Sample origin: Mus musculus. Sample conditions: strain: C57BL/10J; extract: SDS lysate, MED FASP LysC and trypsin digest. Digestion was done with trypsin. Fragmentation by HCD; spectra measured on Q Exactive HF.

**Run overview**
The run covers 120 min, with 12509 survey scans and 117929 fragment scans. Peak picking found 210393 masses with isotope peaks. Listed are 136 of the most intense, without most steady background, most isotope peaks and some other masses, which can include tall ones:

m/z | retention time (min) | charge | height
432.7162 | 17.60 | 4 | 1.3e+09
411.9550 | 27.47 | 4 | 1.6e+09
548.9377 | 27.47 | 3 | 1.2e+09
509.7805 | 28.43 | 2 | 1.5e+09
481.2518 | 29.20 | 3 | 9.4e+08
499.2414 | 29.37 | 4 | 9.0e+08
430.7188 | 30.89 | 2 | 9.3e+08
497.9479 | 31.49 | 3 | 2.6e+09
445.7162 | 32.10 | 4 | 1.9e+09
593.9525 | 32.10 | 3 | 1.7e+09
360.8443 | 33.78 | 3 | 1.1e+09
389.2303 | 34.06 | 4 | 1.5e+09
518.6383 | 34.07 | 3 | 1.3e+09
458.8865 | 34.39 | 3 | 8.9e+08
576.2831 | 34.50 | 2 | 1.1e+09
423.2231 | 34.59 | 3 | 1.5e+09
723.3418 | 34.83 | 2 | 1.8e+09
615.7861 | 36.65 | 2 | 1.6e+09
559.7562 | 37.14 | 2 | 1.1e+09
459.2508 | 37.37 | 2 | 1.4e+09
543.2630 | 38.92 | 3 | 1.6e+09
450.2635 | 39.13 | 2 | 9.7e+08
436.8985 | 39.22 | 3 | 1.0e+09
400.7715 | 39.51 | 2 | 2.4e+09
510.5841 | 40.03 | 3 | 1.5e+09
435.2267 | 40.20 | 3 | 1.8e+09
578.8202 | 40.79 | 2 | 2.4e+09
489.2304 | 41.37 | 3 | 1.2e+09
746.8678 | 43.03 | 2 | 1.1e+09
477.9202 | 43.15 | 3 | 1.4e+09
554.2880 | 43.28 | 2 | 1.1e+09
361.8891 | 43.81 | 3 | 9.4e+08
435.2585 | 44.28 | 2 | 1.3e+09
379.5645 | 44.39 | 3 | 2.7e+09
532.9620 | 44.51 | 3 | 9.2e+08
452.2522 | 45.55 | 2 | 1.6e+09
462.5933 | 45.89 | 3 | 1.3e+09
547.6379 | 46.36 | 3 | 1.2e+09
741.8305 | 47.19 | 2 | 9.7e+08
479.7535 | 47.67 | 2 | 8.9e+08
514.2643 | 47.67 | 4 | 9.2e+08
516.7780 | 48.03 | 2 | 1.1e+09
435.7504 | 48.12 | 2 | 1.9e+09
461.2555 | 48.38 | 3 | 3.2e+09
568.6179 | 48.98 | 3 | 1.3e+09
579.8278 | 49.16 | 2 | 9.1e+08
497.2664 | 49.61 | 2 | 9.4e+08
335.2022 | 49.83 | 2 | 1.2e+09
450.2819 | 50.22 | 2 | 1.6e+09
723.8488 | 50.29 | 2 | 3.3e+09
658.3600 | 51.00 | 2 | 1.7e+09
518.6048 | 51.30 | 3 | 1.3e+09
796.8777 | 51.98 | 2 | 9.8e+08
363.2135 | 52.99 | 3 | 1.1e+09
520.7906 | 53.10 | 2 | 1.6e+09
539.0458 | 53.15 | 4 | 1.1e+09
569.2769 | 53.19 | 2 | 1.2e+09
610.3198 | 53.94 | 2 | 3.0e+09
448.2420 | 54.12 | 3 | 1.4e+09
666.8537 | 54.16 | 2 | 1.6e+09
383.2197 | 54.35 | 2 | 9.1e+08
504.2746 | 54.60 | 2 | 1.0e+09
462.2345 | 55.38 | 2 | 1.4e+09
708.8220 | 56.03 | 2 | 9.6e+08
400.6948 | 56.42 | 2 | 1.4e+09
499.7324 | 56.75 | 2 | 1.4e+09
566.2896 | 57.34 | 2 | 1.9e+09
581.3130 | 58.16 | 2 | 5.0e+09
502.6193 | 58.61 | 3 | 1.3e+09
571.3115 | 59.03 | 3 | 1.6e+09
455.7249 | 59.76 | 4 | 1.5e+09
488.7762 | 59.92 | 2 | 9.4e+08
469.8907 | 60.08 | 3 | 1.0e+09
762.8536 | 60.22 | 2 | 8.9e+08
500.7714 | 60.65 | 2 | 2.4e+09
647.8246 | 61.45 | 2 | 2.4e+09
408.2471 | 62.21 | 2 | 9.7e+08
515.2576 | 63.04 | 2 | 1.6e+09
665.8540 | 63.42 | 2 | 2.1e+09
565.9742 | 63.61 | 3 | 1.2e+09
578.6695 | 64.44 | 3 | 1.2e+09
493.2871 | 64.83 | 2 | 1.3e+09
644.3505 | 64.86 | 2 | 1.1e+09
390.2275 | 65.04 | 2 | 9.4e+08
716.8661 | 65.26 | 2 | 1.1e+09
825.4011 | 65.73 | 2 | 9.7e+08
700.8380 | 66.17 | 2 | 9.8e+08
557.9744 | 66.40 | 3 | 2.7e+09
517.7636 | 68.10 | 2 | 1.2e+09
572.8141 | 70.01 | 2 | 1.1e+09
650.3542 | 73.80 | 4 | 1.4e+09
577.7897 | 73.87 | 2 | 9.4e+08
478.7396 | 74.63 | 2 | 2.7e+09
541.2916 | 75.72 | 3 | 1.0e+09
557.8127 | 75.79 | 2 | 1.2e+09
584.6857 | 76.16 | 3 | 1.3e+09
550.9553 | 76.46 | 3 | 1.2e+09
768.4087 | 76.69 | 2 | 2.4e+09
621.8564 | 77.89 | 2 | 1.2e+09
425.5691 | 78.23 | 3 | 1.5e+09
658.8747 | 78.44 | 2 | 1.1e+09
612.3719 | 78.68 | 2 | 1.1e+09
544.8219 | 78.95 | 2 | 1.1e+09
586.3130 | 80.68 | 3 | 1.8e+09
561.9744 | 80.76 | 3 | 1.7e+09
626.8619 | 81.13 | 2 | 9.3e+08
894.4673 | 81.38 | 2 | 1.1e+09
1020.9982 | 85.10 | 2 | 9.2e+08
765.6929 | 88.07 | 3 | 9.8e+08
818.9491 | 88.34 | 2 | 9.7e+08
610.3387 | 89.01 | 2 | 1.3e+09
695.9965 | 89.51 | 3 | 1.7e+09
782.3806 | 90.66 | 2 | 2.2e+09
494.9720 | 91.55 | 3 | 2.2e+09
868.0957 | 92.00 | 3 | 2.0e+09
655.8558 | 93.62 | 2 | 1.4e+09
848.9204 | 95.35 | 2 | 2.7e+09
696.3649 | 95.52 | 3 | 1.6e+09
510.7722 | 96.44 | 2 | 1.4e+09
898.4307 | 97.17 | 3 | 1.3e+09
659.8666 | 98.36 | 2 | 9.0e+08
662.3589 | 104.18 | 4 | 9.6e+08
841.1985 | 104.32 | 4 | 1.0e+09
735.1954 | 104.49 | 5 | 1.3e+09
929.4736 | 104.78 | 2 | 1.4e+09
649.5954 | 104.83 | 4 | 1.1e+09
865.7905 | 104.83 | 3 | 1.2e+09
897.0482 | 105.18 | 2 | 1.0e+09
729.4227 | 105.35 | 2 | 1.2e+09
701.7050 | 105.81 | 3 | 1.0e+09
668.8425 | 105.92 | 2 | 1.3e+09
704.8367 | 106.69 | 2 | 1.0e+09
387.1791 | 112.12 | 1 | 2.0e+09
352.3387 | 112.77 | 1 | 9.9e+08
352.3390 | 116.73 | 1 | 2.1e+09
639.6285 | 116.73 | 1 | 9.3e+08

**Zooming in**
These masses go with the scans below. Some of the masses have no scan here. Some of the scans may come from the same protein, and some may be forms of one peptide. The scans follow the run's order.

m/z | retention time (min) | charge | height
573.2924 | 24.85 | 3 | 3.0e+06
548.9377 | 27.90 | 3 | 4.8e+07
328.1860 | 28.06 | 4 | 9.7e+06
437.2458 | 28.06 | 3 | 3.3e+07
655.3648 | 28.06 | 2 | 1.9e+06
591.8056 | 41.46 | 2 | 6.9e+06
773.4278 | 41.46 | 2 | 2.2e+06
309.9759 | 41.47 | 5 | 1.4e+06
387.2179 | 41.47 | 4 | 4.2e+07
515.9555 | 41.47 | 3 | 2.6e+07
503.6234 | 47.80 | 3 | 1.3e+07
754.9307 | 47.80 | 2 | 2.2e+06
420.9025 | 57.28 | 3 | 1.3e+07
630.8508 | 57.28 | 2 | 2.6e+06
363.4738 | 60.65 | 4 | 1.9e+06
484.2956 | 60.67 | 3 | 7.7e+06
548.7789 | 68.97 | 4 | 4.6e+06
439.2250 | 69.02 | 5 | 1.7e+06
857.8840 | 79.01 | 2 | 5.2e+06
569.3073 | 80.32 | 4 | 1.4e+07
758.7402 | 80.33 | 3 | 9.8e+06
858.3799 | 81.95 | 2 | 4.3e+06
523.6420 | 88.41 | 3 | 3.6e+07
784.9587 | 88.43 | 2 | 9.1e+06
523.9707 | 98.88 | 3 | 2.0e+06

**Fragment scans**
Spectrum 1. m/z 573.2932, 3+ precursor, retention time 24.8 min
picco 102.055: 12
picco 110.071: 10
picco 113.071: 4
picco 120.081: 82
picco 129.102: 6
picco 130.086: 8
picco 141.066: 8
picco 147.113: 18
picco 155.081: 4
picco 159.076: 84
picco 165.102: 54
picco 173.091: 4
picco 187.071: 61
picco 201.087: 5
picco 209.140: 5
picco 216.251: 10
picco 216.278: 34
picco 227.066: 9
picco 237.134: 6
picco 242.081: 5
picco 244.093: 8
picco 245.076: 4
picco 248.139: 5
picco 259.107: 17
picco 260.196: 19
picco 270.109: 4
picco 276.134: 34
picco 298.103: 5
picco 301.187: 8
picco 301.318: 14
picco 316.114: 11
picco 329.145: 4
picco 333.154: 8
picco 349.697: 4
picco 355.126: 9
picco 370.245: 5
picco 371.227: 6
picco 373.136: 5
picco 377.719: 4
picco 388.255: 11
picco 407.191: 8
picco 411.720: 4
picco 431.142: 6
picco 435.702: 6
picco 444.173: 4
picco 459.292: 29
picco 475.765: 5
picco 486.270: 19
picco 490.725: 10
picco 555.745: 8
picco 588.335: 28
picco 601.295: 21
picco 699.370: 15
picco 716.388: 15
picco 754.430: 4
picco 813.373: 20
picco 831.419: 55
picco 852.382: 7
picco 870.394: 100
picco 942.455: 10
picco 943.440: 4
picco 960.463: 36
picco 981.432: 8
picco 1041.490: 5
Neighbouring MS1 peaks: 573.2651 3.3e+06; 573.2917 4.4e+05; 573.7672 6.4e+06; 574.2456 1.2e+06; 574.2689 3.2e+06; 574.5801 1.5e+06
Proposed sequence: not identified
Part of the spectrum fits: DAEDQEAQLK [z=2] - y1 147.113, b2 187.071, y2 260.196, b3 316.114, y3 388.255, b4 431.142, y4 459.292, y5 588.335, y7 831.419, y8 960.463

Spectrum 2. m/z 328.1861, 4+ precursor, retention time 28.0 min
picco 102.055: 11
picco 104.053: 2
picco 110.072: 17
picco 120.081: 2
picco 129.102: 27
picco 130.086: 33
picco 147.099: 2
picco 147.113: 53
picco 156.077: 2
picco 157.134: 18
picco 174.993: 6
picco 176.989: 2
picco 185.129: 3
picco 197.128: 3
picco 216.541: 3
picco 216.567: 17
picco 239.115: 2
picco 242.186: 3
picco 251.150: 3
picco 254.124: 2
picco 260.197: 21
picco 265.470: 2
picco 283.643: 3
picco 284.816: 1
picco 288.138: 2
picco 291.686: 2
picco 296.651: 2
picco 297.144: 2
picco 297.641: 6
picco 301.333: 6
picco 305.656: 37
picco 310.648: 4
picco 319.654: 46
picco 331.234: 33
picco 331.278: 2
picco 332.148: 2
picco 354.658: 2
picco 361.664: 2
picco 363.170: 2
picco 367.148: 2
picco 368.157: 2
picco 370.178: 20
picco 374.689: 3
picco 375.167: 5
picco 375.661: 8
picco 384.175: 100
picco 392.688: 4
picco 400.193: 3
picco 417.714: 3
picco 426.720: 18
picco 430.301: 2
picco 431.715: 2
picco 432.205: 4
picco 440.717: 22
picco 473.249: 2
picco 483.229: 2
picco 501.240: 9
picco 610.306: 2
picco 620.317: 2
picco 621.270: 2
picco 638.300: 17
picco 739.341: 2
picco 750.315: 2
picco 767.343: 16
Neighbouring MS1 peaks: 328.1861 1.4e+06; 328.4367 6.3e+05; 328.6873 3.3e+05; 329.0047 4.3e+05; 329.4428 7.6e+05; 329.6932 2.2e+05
Proposed sequence: NRETHEIVALK
Probability: 0.99
Peak labels:
- 102.055: imm(E)
- 110.072: imm(H)
- 129.102: y1-H2O
- 130.086: y1-NH3
- 147.113: y1
- 157.134: internal AL-CO
- 185.129: internal AL
- 239.115: internal TH
- 242.186: y2-H2O
- 254.124: b2-NH3
- 260.197: y2
- 310.648: b5-H2O(2+)
- 319.654: b5(2+)
- 331.234: y3
- 368.157: internal ETH
- 375.167: b6-H2O(2+)
- 375.661: b6-NH3(2+)
- 384.175: b6(2+)
- 400.193: b3
- 430.301: y4
- 431.715: b7-H2O(2+)
- 432.205: b7-NH3(2+)
- 440.717: b7(2+)
- 473.249: a4
- 483.229: b4-H2O
- 501.240: b4
- 610.306: a5
- 621.270: b5-NH3
- 638.300: b5
- 750.315: b6-NH3
- 767.343: b6

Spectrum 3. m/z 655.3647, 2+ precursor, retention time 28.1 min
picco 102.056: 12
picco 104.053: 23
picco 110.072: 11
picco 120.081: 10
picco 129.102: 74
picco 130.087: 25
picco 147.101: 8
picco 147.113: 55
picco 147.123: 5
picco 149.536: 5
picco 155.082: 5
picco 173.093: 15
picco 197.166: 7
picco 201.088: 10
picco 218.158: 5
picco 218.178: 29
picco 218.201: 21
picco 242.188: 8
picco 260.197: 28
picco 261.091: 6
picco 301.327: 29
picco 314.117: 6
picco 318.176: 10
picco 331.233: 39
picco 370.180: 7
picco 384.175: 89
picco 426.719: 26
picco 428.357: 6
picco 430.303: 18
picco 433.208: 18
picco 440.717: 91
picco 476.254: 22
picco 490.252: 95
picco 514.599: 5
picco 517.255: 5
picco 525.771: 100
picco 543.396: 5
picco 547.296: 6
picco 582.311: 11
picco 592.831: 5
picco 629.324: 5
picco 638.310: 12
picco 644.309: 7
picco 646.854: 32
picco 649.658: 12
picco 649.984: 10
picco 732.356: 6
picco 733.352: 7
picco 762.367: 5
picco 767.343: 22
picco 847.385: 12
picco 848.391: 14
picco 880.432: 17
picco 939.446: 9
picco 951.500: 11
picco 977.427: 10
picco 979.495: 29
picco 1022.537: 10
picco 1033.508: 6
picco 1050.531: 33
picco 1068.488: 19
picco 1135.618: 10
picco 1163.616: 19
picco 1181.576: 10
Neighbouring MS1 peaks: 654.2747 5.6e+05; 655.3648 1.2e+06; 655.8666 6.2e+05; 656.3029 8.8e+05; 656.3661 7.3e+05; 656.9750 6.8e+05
The same neutral mass as scan 2, at another charge and at about the same time. The peaks in common include that scan's b6, b6(2+), b7(2+), y1, y2, y3 and y4.
Proposed sequence: NRETHEIVALK
Probability: 0.99
Peak labels:
- 102.056: imm(E)
- 110.072: imm(H)
- 129.102: y1-H2O
- 130.087: y1-NH3
- 147.113: y1
- 242.188: y2-H2O
- 260.197: y2
- 331.233: y3
- 384.175: b6(2+)
- 430.303: y4
- 440.717: b7(2+)
- 490.252: b8(2+)
- 517.255: b9-NH3(2+)
- 525.771: b9(2+)
- 582.311: b10(2+)
- 646.854: prec-NH3(2+)
- 767.343: b6
- 880.432: b7
- 951.500: a8
- 979.495: b8
- 1022.537: a9
- 1033.508: b9-NH3
- 1050.531: b9
- 1135.618: a10
- 1163.616: b10
Likely also present: EAMEDGEIDGNK [z=2] - b2 201.088, y3 318.176, y4 433.208, y7 732.356, y8 847.385

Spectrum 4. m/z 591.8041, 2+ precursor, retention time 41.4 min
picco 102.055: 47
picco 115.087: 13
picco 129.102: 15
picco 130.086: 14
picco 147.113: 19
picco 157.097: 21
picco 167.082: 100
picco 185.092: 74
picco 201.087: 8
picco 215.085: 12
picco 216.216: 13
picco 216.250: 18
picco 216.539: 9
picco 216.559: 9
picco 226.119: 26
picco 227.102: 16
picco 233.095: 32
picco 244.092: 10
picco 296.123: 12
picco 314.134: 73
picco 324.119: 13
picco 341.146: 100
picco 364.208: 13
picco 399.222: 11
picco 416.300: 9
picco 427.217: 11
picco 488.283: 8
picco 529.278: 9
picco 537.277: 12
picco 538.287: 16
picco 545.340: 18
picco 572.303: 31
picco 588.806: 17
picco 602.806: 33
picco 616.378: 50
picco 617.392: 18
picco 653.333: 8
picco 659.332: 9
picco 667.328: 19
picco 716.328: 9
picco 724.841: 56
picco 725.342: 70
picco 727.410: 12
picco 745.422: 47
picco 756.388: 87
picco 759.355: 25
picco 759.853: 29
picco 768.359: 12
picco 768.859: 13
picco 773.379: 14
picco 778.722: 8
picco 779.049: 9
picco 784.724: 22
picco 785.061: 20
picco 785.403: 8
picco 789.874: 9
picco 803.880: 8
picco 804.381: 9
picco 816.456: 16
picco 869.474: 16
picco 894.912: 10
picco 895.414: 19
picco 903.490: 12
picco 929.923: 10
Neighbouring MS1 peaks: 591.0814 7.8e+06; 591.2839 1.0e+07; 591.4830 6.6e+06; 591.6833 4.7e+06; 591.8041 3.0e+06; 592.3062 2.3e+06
Proposed sequence: SPELPSPQAEK
Probability: 0.99
Peak labels:
- 102.055: imm(E)
- 129.102: y1-H2O
- 130.086: y1-NH3
- 147.113: y1
- 157.097: a2
- 167.082: b2-H2O
- 185.092: b2
- 296.123: b3-H2O
- 314.134: b3
- 399.222: a4
- 427.217: b4
- 572.303: y5
- 659.332: y6
- 756.388: y7
- 869.474: y8

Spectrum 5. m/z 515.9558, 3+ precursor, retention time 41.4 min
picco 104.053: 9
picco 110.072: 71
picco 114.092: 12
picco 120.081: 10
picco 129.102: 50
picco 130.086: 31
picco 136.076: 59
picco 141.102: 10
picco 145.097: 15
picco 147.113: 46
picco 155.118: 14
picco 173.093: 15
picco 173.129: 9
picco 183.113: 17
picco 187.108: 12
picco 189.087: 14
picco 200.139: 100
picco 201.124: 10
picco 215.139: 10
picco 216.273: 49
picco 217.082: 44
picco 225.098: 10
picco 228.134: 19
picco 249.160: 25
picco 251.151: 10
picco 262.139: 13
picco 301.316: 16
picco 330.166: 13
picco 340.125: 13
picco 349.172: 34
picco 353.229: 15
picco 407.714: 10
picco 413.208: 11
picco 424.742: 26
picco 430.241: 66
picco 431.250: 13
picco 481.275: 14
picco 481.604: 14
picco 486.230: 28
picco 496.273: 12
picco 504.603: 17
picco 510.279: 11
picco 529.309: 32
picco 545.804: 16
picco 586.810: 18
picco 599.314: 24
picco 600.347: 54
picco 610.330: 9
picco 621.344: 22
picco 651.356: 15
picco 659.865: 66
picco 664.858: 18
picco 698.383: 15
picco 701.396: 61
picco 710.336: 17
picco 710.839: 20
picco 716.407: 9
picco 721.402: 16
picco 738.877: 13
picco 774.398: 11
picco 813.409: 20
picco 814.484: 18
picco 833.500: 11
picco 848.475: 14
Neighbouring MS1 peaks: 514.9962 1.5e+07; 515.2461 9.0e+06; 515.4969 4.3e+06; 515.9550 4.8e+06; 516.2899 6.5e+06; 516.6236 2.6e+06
Proposed sequence: NIVRLHDVLHSDK
Probability: 0.99
Peak labels:
- 110.072: imm(H)
- 129.102: y1-H2O
- 130.086: y1-NH3
- 147.113: y1
- 200.139: a2
- 228.134: b2
- 262.139: y2
- 340.125: internal HSD
- 349.172: y3
- 424.742: b7(2+)
- 486.230: y4
- 510.279: prec-NH3(3+)
- 599.314: y5
- 610.330: y10(2+)
- 651.356: y11-NH3(2+)
- 659.865: y11(2+)
- 698.383: y6
- 716.407: y12(2+)
- 813.409: y7
- 848.475: b7

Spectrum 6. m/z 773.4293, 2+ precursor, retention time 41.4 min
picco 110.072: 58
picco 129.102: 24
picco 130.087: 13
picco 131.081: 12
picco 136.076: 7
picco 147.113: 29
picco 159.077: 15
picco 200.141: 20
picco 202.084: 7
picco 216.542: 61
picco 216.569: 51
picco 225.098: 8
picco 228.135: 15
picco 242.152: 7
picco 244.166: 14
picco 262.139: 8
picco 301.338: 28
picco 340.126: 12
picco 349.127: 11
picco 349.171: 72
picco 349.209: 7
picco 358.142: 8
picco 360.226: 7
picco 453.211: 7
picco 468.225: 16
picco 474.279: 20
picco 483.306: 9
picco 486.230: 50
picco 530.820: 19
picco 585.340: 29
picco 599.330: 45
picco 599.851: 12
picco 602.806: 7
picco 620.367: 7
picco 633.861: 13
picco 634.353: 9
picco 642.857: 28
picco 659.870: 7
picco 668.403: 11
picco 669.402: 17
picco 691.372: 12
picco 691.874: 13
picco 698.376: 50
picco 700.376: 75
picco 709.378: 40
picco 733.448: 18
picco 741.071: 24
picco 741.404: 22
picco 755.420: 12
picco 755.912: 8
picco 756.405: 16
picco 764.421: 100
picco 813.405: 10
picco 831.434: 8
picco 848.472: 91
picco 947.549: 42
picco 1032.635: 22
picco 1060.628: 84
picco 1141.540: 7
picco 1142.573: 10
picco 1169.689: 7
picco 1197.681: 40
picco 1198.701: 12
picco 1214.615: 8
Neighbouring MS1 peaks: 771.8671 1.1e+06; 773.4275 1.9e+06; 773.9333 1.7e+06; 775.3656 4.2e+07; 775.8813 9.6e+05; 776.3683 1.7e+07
The same neutral mass as scan 5, at another charge and at about the same time. The peaks in common include scan 5's b7, y1, y2, y3, y4, y6, y7 and y11(2+).
Proposed sequence: NIVRLHDVLHSDK
Probability: 0.99
Peak labels:
- 110.072: imm(H)
- 129.102: y1-H2O
- 130.087: y1-NH3
- 147.113: y1
- 200.141: a2
- 225.098: internal HS
- 228.135: b2
- 262.139: y2
- 340.126: internal HSD
- 349.171: y3
- 453.211: internal LHSD
- 468.225: y4-H2O
- 474.279: b8(2+)
- 483.306: b4
- 486.230: y4
- 530.820: b9(2+)
- 633.861: b11-H2O(2+)
- 634.353: b11-NH3(2+)
- 642.857: b11(2+)
- 659.870: y11(2+)
- 691.372: b12-H2O(2+)
- 691.874: b12-NH3(2+)
- 698.376: y6
- 700.376: b12(2+)
- 733.448: b6
- 764.421: prec-H2O(2+)
- 813.405: y7
- 831.434: b7-NH3
- 848.472: b7
- 947.549: b8
- 1032.635: a9
- 1060.628: b9
- 1169.689: a10
- 1197.681: b10

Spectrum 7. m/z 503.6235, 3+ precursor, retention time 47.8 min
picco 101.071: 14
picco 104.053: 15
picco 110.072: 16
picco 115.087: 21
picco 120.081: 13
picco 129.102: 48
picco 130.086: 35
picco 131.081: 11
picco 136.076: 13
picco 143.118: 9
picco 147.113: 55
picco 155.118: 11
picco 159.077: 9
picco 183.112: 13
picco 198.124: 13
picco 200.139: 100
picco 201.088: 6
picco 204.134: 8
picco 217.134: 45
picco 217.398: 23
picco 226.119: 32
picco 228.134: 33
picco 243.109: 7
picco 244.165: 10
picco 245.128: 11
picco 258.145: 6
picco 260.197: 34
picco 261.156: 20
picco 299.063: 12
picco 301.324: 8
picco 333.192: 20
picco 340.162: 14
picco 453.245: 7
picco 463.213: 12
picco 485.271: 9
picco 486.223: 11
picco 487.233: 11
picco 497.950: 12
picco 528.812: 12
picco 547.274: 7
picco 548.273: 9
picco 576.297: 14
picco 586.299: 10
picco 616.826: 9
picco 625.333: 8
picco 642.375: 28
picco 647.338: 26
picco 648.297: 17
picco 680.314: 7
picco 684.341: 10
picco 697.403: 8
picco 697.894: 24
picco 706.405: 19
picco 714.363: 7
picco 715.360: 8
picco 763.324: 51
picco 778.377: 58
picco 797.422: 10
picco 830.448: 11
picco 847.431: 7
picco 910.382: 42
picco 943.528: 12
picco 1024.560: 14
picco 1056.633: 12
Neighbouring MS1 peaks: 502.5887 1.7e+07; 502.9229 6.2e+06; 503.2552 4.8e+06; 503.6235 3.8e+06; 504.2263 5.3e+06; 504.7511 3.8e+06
Proposed sequence: PQNLLINRNGELK
Probability: 0.99
Peak labels:
- 101.071: imm(Q)
- 129.102: y1-H2O
- 130.086: y1-NH3
- 147.113: y1
- 198.124: a2
- 226.119: b2
- 260.197: y2
- 340.162: b3
- 453.245: b4
- 497.950: prec-NH3(3+)
- 528.812: y9(2+)
- 616.826: b11-NH3(2+)
- 625.333: b11(2+)
- 642.375: y11(2+)
- 697.403: y12-H2O(2+)
- 697.894: y12-NH3(2+)
- 706.405: y12(2+)
- 830.448: y7
- 943.528: y8

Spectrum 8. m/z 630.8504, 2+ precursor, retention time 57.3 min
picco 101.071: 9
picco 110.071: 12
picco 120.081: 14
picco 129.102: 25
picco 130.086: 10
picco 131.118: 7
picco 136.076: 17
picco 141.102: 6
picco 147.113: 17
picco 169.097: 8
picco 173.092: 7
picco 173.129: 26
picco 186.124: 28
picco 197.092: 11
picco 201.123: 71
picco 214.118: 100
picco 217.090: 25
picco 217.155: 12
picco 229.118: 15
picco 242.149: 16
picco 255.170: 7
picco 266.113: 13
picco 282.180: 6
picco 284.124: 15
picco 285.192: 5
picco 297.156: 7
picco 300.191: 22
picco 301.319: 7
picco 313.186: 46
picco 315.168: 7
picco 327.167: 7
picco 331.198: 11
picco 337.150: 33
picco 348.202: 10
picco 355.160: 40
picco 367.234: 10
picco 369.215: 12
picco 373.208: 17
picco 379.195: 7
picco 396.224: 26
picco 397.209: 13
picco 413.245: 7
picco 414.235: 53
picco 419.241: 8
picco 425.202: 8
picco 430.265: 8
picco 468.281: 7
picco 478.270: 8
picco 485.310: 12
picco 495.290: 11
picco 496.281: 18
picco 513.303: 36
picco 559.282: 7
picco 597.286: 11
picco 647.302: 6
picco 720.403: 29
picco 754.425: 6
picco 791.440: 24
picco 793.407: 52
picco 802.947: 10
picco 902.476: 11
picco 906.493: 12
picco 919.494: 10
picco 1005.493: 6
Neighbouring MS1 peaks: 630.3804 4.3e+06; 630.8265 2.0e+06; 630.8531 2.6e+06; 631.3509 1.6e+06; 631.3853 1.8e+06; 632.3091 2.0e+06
Proposed sequence: LDIQAPLHPEK
Probability: 0.99
Peak labels:
- 101.071: imm(Q)
- 110.071: imm(H)
- 129.102: y1-H2O
- 130.086: y1-NH3
- 147.113: y1
- 201.123: a2
- 229.118: b2
- 282.180: internal APL
- 297.156: internal QAP
- 313.186: internal IQA
- 348.202: internal PLH
- 373.208: y3
- 396.224: y7(2+)
- 419.241: internal APLH
- 720.403: y6
- 791.440: y7
- 902.476: y8-NH3
- 919.494: y8

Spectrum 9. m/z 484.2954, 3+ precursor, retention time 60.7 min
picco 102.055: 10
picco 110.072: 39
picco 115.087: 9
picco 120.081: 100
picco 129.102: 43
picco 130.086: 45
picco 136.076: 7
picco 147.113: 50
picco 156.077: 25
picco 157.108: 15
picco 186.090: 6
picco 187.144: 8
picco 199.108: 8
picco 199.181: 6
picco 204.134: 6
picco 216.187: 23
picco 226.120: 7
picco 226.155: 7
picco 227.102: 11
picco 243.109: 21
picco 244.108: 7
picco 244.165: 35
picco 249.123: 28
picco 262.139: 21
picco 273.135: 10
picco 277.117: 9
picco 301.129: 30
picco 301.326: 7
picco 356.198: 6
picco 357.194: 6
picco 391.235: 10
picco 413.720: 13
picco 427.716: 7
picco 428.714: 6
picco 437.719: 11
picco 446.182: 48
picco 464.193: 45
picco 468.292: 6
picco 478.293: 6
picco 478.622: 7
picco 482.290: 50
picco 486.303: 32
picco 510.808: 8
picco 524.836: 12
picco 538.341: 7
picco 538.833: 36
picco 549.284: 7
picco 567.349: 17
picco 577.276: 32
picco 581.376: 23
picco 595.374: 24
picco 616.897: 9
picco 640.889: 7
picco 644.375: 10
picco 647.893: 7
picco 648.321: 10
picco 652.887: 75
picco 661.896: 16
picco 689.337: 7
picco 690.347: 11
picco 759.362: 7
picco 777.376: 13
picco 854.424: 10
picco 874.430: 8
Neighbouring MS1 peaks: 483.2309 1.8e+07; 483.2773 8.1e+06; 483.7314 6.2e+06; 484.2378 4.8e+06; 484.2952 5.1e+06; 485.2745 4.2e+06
Proposed sequence: RPPTLRLEIIDK
Probability: 0.90
Peak labels:
- 102.055: imm(E)
- 129.102: y1-H2O
- 130.086: y1-NH3
- 147.113: y1
- 262.139: y2
- 468.292: internal PTLR
- 478.293: prec-H2O(3+)
- 478.622: prec-NH3(3+)
- 482.290: b8(2+)
- 538.833: b9(2+)
- 581.376: internal PTLRL
- 595.374: b10(2+)
- 644.375: b11-NH3(2+)
- 647.893: y11(2+)
- 652.887: b11(2+)

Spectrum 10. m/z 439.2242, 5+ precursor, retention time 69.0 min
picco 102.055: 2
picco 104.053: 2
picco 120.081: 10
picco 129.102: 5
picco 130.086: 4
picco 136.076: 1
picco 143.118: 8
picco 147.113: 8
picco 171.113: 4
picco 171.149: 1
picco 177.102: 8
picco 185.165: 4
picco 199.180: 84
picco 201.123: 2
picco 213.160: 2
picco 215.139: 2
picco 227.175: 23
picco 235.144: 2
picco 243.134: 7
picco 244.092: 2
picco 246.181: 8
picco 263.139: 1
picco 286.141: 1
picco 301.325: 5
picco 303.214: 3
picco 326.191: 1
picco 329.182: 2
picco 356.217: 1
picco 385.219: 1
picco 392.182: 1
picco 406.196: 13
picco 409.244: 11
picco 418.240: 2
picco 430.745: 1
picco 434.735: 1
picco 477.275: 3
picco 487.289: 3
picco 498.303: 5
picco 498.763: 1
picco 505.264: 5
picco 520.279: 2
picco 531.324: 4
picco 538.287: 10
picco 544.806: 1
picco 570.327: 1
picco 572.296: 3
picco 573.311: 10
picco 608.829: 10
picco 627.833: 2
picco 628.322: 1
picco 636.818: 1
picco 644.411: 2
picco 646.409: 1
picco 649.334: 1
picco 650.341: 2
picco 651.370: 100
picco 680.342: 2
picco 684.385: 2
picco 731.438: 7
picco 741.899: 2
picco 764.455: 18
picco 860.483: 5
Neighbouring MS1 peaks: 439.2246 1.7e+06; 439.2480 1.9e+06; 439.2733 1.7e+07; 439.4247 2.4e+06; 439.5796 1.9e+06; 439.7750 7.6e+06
Proposed sequence: GFIRLDMSEFQERHEVAK
Probability: 0.90
Peak labels:
- 102.055: imm(E)
- 104.053: imm(M)
- 120.081: imm(F)
- 129.102: y1-H2O
- 130.086: y1-NH3
- 147.113: y1
- 177.102: a2
- 201.123: y2-NH3
- 434.735: y7(2+)
- 498.763: y8(2+)
- 572.296: y9(2+)
- 636.818: y10(2+)
- 680.342: y11(2+)
- 684.385: b6-H2O
Likely also present: VAGDIESLLDRK [z=3] - b2 171.113, y2 303.214, y3 418.240, y4 531.324, y5 644.411, y6 731.438, y7 860.483

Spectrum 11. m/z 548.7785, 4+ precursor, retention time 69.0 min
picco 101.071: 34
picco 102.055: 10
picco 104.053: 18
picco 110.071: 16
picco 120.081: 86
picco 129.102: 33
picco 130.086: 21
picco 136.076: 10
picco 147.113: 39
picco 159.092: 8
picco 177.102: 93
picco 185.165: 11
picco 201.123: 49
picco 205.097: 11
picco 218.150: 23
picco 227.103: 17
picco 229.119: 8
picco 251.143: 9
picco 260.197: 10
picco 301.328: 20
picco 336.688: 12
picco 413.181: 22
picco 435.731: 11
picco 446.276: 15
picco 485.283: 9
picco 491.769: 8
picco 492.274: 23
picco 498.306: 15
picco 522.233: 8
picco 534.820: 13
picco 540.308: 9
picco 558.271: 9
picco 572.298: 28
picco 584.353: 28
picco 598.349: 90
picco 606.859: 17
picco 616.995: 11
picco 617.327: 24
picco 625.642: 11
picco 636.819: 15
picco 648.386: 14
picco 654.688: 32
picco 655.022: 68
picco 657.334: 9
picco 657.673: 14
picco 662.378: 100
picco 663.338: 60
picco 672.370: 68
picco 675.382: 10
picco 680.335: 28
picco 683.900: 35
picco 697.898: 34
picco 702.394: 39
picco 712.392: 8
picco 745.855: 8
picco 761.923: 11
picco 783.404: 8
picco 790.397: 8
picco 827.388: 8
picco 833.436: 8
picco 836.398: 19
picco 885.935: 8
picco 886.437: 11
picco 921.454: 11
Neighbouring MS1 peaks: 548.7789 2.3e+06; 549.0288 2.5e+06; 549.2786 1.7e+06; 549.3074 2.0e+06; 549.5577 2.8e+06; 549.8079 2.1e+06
Same neutral mass as scan 10, in a different charge state and at about the same time. Shared peaks include scan 10's y1, y9(2+), y10(2+) and y11(2+).
Proposed sequence: GFIRLDMSEFQERHEVAK
Probability: 0.90
Peak labels:
- 101.071: imm(Q)
- 102.055: imm(E)
- 104.053: imm(M)
- 110.071: imm(H)
- 120.081: imm(F)
- 129.102: y1-H2O
- 130.086: y1-NH3
- 147.113: y1
- 177.102: a2
- 201.123: y2-NH3
- 205.097: b2
- 218.150: y2
- 498.306: internal IRLD
- 572.298: y9(2+)
- 625.642: y15(3+)
- 636.819: y10(2+)
- 663.338: y16(3+)
- 680.335: y11(2+)
- 702.394: b6
- 745.855: y12(2+)
- 833.436: b7

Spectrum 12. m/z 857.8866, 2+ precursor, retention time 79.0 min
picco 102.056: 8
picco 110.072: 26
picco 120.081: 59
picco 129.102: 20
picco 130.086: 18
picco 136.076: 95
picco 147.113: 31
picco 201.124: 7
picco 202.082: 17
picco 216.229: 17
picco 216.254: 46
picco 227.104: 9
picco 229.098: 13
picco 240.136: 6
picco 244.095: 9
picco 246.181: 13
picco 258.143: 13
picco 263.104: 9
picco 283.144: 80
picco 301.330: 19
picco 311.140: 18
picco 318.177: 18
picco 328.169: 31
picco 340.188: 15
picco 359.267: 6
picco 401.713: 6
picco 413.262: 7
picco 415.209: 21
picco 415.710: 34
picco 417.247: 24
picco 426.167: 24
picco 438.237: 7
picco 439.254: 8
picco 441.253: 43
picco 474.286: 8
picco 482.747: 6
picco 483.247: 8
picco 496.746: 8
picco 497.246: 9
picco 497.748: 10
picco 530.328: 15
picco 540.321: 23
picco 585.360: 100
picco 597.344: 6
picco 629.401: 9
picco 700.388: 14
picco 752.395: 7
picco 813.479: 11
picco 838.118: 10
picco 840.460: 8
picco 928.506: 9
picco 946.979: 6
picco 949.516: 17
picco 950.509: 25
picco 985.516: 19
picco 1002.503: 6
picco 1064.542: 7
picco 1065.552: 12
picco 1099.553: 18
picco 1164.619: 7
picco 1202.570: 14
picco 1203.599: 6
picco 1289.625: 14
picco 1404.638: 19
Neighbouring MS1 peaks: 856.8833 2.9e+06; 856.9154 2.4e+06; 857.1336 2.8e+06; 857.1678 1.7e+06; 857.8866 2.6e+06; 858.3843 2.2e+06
Proposed sequence: YFDSCNGDLDPEIVK
Probability: 0.99
Peak labels:
- 102.056: imm(E)
- 120.081: imm(F)
- 129.102: y1-H2O
- 130.086: y1-NH3
- 136.076: imm(Y)
- 147.113: y1
- 227.104: internal PE
- 246.181: y2
- 263.104: internal FD
- 283.144: a2
- 311.140: b2
- 340.188: internal PEI
- 359.267: y3
- 426.167: b3
- 439.254: internal PEIV
- 585.360: y5
- 700.388: y6
- 813.479: y7
- 928.506: y8
- 985.516: y9
- 1099.553: y10
- 1202.570: y11
- 1289.625: y12
- 1404.638: y13

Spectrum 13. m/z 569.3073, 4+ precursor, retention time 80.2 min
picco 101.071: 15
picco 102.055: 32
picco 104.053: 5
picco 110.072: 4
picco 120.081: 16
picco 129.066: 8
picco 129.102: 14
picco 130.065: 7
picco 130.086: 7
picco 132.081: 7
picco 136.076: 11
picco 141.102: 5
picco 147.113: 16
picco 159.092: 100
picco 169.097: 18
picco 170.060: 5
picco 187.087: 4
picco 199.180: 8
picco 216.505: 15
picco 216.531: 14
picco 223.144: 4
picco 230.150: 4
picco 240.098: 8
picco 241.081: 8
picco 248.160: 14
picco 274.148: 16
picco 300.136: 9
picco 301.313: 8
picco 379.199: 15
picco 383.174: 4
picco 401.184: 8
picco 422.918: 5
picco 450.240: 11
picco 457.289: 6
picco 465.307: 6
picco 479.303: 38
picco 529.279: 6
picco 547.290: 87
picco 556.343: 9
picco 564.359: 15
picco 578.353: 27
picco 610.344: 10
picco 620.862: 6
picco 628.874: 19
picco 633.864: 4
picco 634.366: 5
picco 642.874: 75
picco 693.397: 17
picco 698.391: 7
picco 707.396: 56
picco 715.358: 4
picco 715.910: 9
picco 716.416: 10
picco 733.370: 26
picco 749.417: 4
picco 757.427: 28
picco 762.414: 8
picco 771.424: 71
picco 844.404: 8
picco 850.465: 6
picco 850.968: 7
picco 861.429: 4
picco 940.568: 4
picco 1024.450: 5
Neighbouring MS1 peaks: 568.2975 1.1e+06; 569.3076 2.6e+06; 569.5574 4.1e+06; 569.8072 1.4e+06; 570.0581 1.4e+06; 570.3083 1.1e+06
Proposed sequence: RIFRLLGTPTEEQWPAMTK
Probability: 0.99
Peak labels:
- 101.071: imm(Q)
- 102.055: imm(E)
- 104.053: imm(M)
- 120.081: imm(F)
- 129.102: y1-H2O
- 130.086: y1-NH3
- 141.102: internal PA-CO
- 147.113: y1
- 159.092: imm(W)
- 169.097: internal PA
- 230.150: y2-H2O
- 248.160: y2
- 274.148: y5(2+)
- 300.136: internal PAM
- 379.199: y3
- 401.184: internal PAMT
- 450.240: y4
- 479.303: b8(2+)
- 529.279: y5-H2O
- 547.290: y5
- 578.353: b10(2+)
- 633.864: b11-H2O(2+)
- 634.366: b11-NH3(2+)
- 642.874: b11(2+)
- 698.391: b12-H2O(2+)
- 707.396: b12(2+)
- 715.358: y6-H2O
- 733.370: y6
- 762.414: b13-H2O(2+)
- 771.424: b13(2+)
- 844.404: y7-NH3
- 861.429: y7
- 940.568: b8-NH3

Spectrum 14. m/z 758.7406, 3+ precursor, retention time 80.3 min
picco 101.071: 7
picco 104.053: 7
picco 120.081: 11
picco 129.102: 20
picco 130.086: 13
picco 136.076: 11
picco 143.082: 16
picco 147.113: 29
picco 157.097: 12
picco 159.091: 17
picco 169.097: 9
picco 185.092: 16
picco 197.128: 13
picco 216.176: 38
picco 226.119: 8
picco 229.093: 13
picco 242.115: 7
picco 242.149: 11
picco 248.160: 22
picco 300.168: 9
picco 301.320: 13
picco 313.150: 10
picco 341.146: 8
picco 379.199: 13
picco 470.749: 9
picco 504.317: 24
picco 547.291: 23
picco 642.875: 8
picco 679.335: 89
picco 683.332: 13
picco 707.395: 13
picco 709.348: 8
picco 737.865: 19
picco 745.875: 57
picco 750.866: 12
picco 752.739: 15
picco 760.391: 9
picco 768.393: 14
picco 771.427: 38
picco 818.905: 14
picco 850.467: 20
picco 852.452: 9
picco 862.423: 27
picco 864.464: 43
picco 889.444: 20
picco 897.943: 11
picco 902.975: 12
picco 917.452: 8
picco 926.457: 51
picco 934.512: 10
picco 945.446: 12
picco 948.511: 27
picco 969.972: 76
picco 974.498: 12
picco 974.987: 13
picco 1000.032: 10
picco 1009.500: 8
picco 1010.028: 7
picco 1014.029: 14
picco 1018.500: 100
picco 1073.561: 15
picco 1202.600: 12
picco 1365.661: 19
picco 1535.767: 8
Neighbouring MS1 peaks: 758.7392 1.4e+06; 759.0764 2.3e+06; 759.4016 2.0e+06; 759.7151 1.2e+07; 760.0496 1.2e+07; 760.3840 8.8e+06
The same neutral mass as scan 13, in a different charge state and at about the same time. Shared peaks include that scan's b11(2+), b12(2+), b13(2+), y1, y2, y3 and y5.
Proposed sequence: RIFRLLGTPTEEQWPAMTK
Probability: 0.90
Peak labels:
- 101.071: imm(Q)
- 104.053: imm(M)
- 120.081: imm(F)
- 129.102: y1-H2O
- 130.086: y1-NH3
- 147.113: y1
- 159.091: imm(W)
- 248.160: y2
- 379.199: y3
- 547.291: y5
- 642.875: b11(2+)
- 707.395: b12(2+)
- 752.739: prec-H2O(3+)
- 771.427: b13(2+)
- 864.464: b14(2+)
- 948.511: b16(2+)
- 1014.029: b17(2+)
Likely also present: AAVPSGASTGIYEALELRDNDK [z=3] - b2 143.082, b3 242.149, y6 760.391, y9 1073.561, y10 1202.600, y11 1365.661, y13 1535.767

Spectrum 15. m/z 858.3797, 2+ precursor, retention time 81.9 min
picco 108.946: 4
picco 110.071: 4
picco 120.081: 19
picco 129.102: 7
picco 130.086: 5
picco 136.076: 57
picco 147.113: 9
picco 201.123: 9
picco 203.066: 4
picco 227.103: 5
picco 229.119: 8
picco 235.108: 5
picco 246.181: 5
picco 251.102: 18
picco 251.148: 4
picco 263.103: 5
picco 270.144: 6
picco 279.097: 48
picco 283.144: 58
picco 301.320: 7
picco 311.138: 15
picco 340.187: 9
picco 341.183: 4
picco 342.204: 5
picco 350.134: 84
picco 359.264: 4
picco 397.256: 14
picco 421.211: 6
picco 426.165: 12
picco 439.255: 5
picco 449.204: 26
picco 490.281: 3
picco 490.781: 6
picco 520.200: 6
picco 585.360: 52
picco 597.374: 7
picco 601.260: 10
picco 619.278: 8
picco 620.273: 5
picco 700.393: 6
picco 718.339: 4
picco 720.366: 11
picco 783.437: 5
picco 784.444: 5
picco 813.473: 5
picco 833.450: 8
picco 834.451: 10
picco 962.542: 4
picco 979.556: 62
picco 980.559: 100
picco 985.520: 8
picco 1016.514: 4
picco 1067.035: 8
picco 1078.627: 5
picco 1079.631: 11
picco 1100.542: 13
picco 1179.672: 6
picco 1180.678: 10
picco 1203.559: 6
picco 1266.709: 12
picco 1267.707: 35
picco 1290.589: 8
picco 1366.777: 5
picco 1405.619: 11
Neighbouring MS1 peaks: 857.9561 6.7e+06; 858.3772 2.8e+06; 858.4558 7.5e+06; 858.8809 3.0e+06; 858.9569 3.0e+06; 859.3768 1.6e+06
Against scan 12, this peptide measures about 0.99 Da heavier. Shared peaks include scan 12's b3, y1, y2, y3, y5, y6, y7 and y9. Shifted by that mass: that scan's y10 to 1100.542, y11 to 1203.559, y12 to 1290.589, y13 to 1405.619.
Proposed sequence: YFDSCN[Deamidated]GDLDPEIVK
Probability: 0.99
Peak labels:
- 120.081: imm(F)
- 129.102: y1-H2O
- 130.086: y1-NH3
- 136.076: imm(Y)
- 147.113: y1
- 246.181: y2
- 283.144: a2
- 311.138: b2
- 340.187: internal PEI
- 342.204: internal EIV
- 350.134: internal FDS
- 359.264: y3
- 426.165: b3
- 439.255: internal PEIV
- 585.360: y5
- 700.393: y6
- 813.473: y7
- 985.520: y9
- 1100.542: y10
- 1203.559: y11
- 1290.589: y12
- 1405.619: y13

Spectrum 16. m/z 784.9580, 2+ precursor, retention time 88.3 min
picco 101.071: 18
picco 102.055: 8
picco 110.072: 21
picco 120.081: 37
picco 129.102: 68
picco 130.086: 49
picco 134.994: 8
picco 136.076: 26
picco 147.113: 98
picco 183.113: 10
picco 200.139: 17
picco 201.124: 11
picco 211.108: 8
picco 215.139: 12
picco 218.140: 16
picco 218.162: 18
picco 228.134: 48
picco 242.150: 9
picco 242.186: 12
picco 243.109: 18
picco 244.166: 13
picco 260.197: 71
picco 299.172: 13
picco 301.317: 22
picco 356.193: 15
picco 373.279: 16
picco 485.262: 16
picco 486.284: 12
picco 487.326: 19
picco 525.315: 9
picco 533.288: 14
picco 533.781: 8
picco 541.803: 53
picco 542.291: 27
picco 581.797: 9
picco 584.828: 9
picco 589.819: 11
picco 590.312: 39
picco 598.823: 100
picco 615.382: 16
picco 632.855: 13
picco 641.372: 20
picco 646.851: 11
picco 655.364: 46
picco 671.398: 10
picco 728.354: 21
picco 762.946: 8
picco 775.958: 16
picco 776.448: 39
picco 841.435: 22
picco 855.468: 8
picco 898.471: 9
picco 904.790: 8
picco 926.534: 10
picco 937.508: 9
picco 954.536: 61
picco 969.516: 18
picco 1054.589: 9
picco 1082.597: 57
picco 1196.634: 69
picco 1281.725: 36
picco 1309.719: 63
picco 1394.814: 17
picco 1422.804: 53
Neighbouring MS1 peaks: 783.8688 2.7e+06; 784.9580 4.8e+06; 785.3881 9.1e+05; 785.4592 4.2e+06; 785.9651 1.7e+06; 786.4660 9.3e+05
Proposed sequence: LNATGRDLLQNLLK
Probability: 0.99
Peak labels:
- 101.071: imm(Q)
- 129.102: y1-H2O
- 130.086: y1-NH3
- 147.113: y1
- 200.139: a2
- 211.108: b2-NH3
- 228.134: b2
- 242.150: internal LQ
- 242.186: y2-H2O
- 243.109: internal QN
- 260.197: y2
- 299.172: b3
- 356.193: internal LQN
- 373.279: y3
- 487.326: y4
- 533.288: b10-NH3(2+)
- 541.803: b10(2+)
- 589.819: b11-H2O(2+)
- 590.312: b11-NH3(2+)
- 598.823: b11(2+)
- 615.382: y5
- 646.851: b12-NH3(2+)
- 655.364: b12(2+)
- 671.398: y12(2+)
- 775.958: prec-H2O(2+)
- 776.448: prec-NH3(2+)
- 937.508: b9-NH3
- 954.536: b9
- 1082.597: b10
- 1196.634: b11
- 1281.725: a12
- 1309.719: b12
- 1394.814: a13
- 1422.804: b13

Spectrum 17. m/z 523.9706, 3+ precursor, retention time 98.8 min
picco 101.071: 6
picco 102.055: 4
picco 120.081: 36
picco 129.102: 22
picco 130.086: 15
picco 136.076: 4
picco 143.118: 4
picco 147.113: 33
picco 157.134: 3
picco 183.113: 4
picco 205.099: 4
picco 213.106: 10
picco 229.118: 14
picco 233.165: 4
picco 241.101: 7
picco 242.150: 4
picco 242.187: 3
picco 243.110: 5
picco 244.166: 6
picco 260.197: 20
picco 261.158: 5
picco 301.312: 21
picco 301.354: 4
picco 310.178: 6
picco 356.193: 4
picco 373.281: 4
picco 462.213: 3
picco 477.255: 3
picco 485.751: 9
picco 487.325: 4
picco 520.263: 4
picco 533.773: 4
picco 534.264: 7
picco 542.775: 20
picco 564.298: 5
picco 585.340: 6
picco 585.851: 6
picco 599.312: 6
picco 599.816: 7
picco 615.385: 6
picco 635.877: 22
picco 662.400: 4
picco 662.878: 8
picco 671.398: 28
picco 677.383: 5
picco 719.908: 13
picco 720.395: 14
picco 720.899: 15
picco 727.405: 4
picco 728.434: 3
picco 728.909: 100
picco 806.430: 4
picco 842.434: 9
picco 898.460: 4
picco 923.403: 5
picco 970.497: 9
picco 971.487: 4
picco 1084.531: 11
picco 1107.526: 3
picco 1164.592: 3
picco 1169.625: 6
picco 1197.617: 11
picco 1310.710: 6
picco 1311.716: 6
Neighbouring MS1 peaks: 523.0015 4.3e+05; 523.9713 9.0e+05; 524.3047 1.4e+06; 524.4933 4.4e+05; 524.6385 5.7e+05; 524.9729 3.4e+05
Relative to scan 16, this peptide measures about 0.99 Da heavier. The peaks in common include scan 16's y1, y2, y3, y4, y5 and y12(2+). Moved by the same mass, divided by the ion's charge: scan 16's b2 to 229.118, b11 to 1197.617, b11(2+) to 599.312, b12 to 1310.710.
Proposed sequence: LN[Deamidated]ATGRDLLQNLLK
Probability: 0.99
Peak labels:
- 101.071: imm(Q)
- 129.102: y1-H2O
- 130.086: y1-NH3
- 147.113: y1
- 229.118: b2
- 242.150: internal LQ
- 242.187: y2-H2O
- 243.110: internal QN
- 244.166: y4(2+)
- 260.197: y2
- 356.193: internal LQN
- 373.281: y3
- 487.325: y4
- 533.773: b10-NH3(2+)
- 599.312: b11(2+)
- 599.816: b11(2+) 13C
- 615.385: y5
- 635.877: y11(2+)
- 662.878: y12-NH3(2+)
- 671.398: y12(2+)
- 719.908: y13-H2O(2+)
- 720.395: y13-NH3(2+)
- 720.899: y13-NH3(2+) 13C
- 728.909: y13(2+)
- 842.434: b8
- 1169.625: a11
- 1197.617: b11
- 1310.710: b12
- 1311.716: b12 13C

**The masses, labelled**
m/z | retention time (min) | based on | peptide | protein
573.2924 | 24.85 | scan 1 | not assigned | -
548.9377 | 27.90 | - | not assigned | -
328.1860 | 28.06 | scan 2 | NRETHEIVALK | Cdk5
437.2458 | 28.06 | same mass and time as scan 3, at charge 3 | NRETHEIVALK | Cdk5
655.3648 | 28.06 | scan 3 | NRETHEIVALK | Cdk5
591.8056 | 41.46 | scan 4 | SPELPSPQAEK | Clpb
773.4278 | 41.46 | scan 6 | NIVRLHDVLHSDK | Cdk5
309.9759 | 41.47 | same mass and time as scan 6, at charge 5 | NIVRLHDVLHSDK | Cdk5
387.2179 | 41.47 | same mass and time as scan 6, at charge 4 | NIVRLHDVLHSDK | Cdk5
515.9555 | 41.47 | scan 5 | NIVRLHDVLHSDK | Cdk5
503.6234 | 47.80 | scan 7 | PQNLLINRNGELK | Cdk5
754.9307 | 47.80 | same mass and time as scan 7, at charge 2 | PQNLLINRNGELK | Cdk5
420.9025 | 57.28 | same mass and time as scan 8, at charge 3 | LDIQAPLHPEK | Clpb
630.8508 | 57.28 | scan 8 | LDIQAPLHPEK | Clpb
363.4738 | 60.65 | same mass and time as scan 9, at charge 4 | RPPTLRLEIIDK | Clpb
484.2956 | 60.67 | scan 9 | RPPTLRLEIIDK | Clpb
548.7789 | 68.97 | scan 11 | GFIRLDMSEFQERHEVAK | Clpb
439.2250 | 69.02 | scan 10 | GFIRLDMSEFQERHEVAK | Clpb
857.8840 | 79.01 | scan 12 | YFDSCNGDLDPEIVK | Cdk5
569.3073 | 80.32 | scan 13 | RIFRLLGTPTEEQWPAMTK | Cdk5
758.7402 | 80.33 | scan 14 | RIFRLLGTPTEEQWPAMTK | Cdk5
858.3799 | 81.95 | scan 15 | YFDSCN[Deamidated]GDLDPEIVK | Cdk5
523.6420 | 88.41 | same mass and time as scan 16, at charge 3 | LNATGRDLLQNLLK | Cdk5
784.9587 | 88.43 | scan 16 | LNATGRDLLQNLLK | Cdk5
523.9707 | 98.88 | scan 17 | LN[Deamidated]ATGRDLLQNLLK | Cdk5

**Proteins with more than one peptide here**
- Scans 2, 3, 5, 6, 7, 12, 13, 14, 15, 16 and 17: 6 peptides of Cyclin-dependent kinase 5 (Cdk5, P49615). These scans cover residues 23-33, 62-74, 90-104, 129-141, 214-232 and 255-268 of its 292 residues.
- Scans 4, 8, 9, 10 and 11: 4 peptides of Mitochondrial disaggregase (Clpb, Q60649). These scans cover residues 375-392, 633-655 and 662-672 of its 677 residues.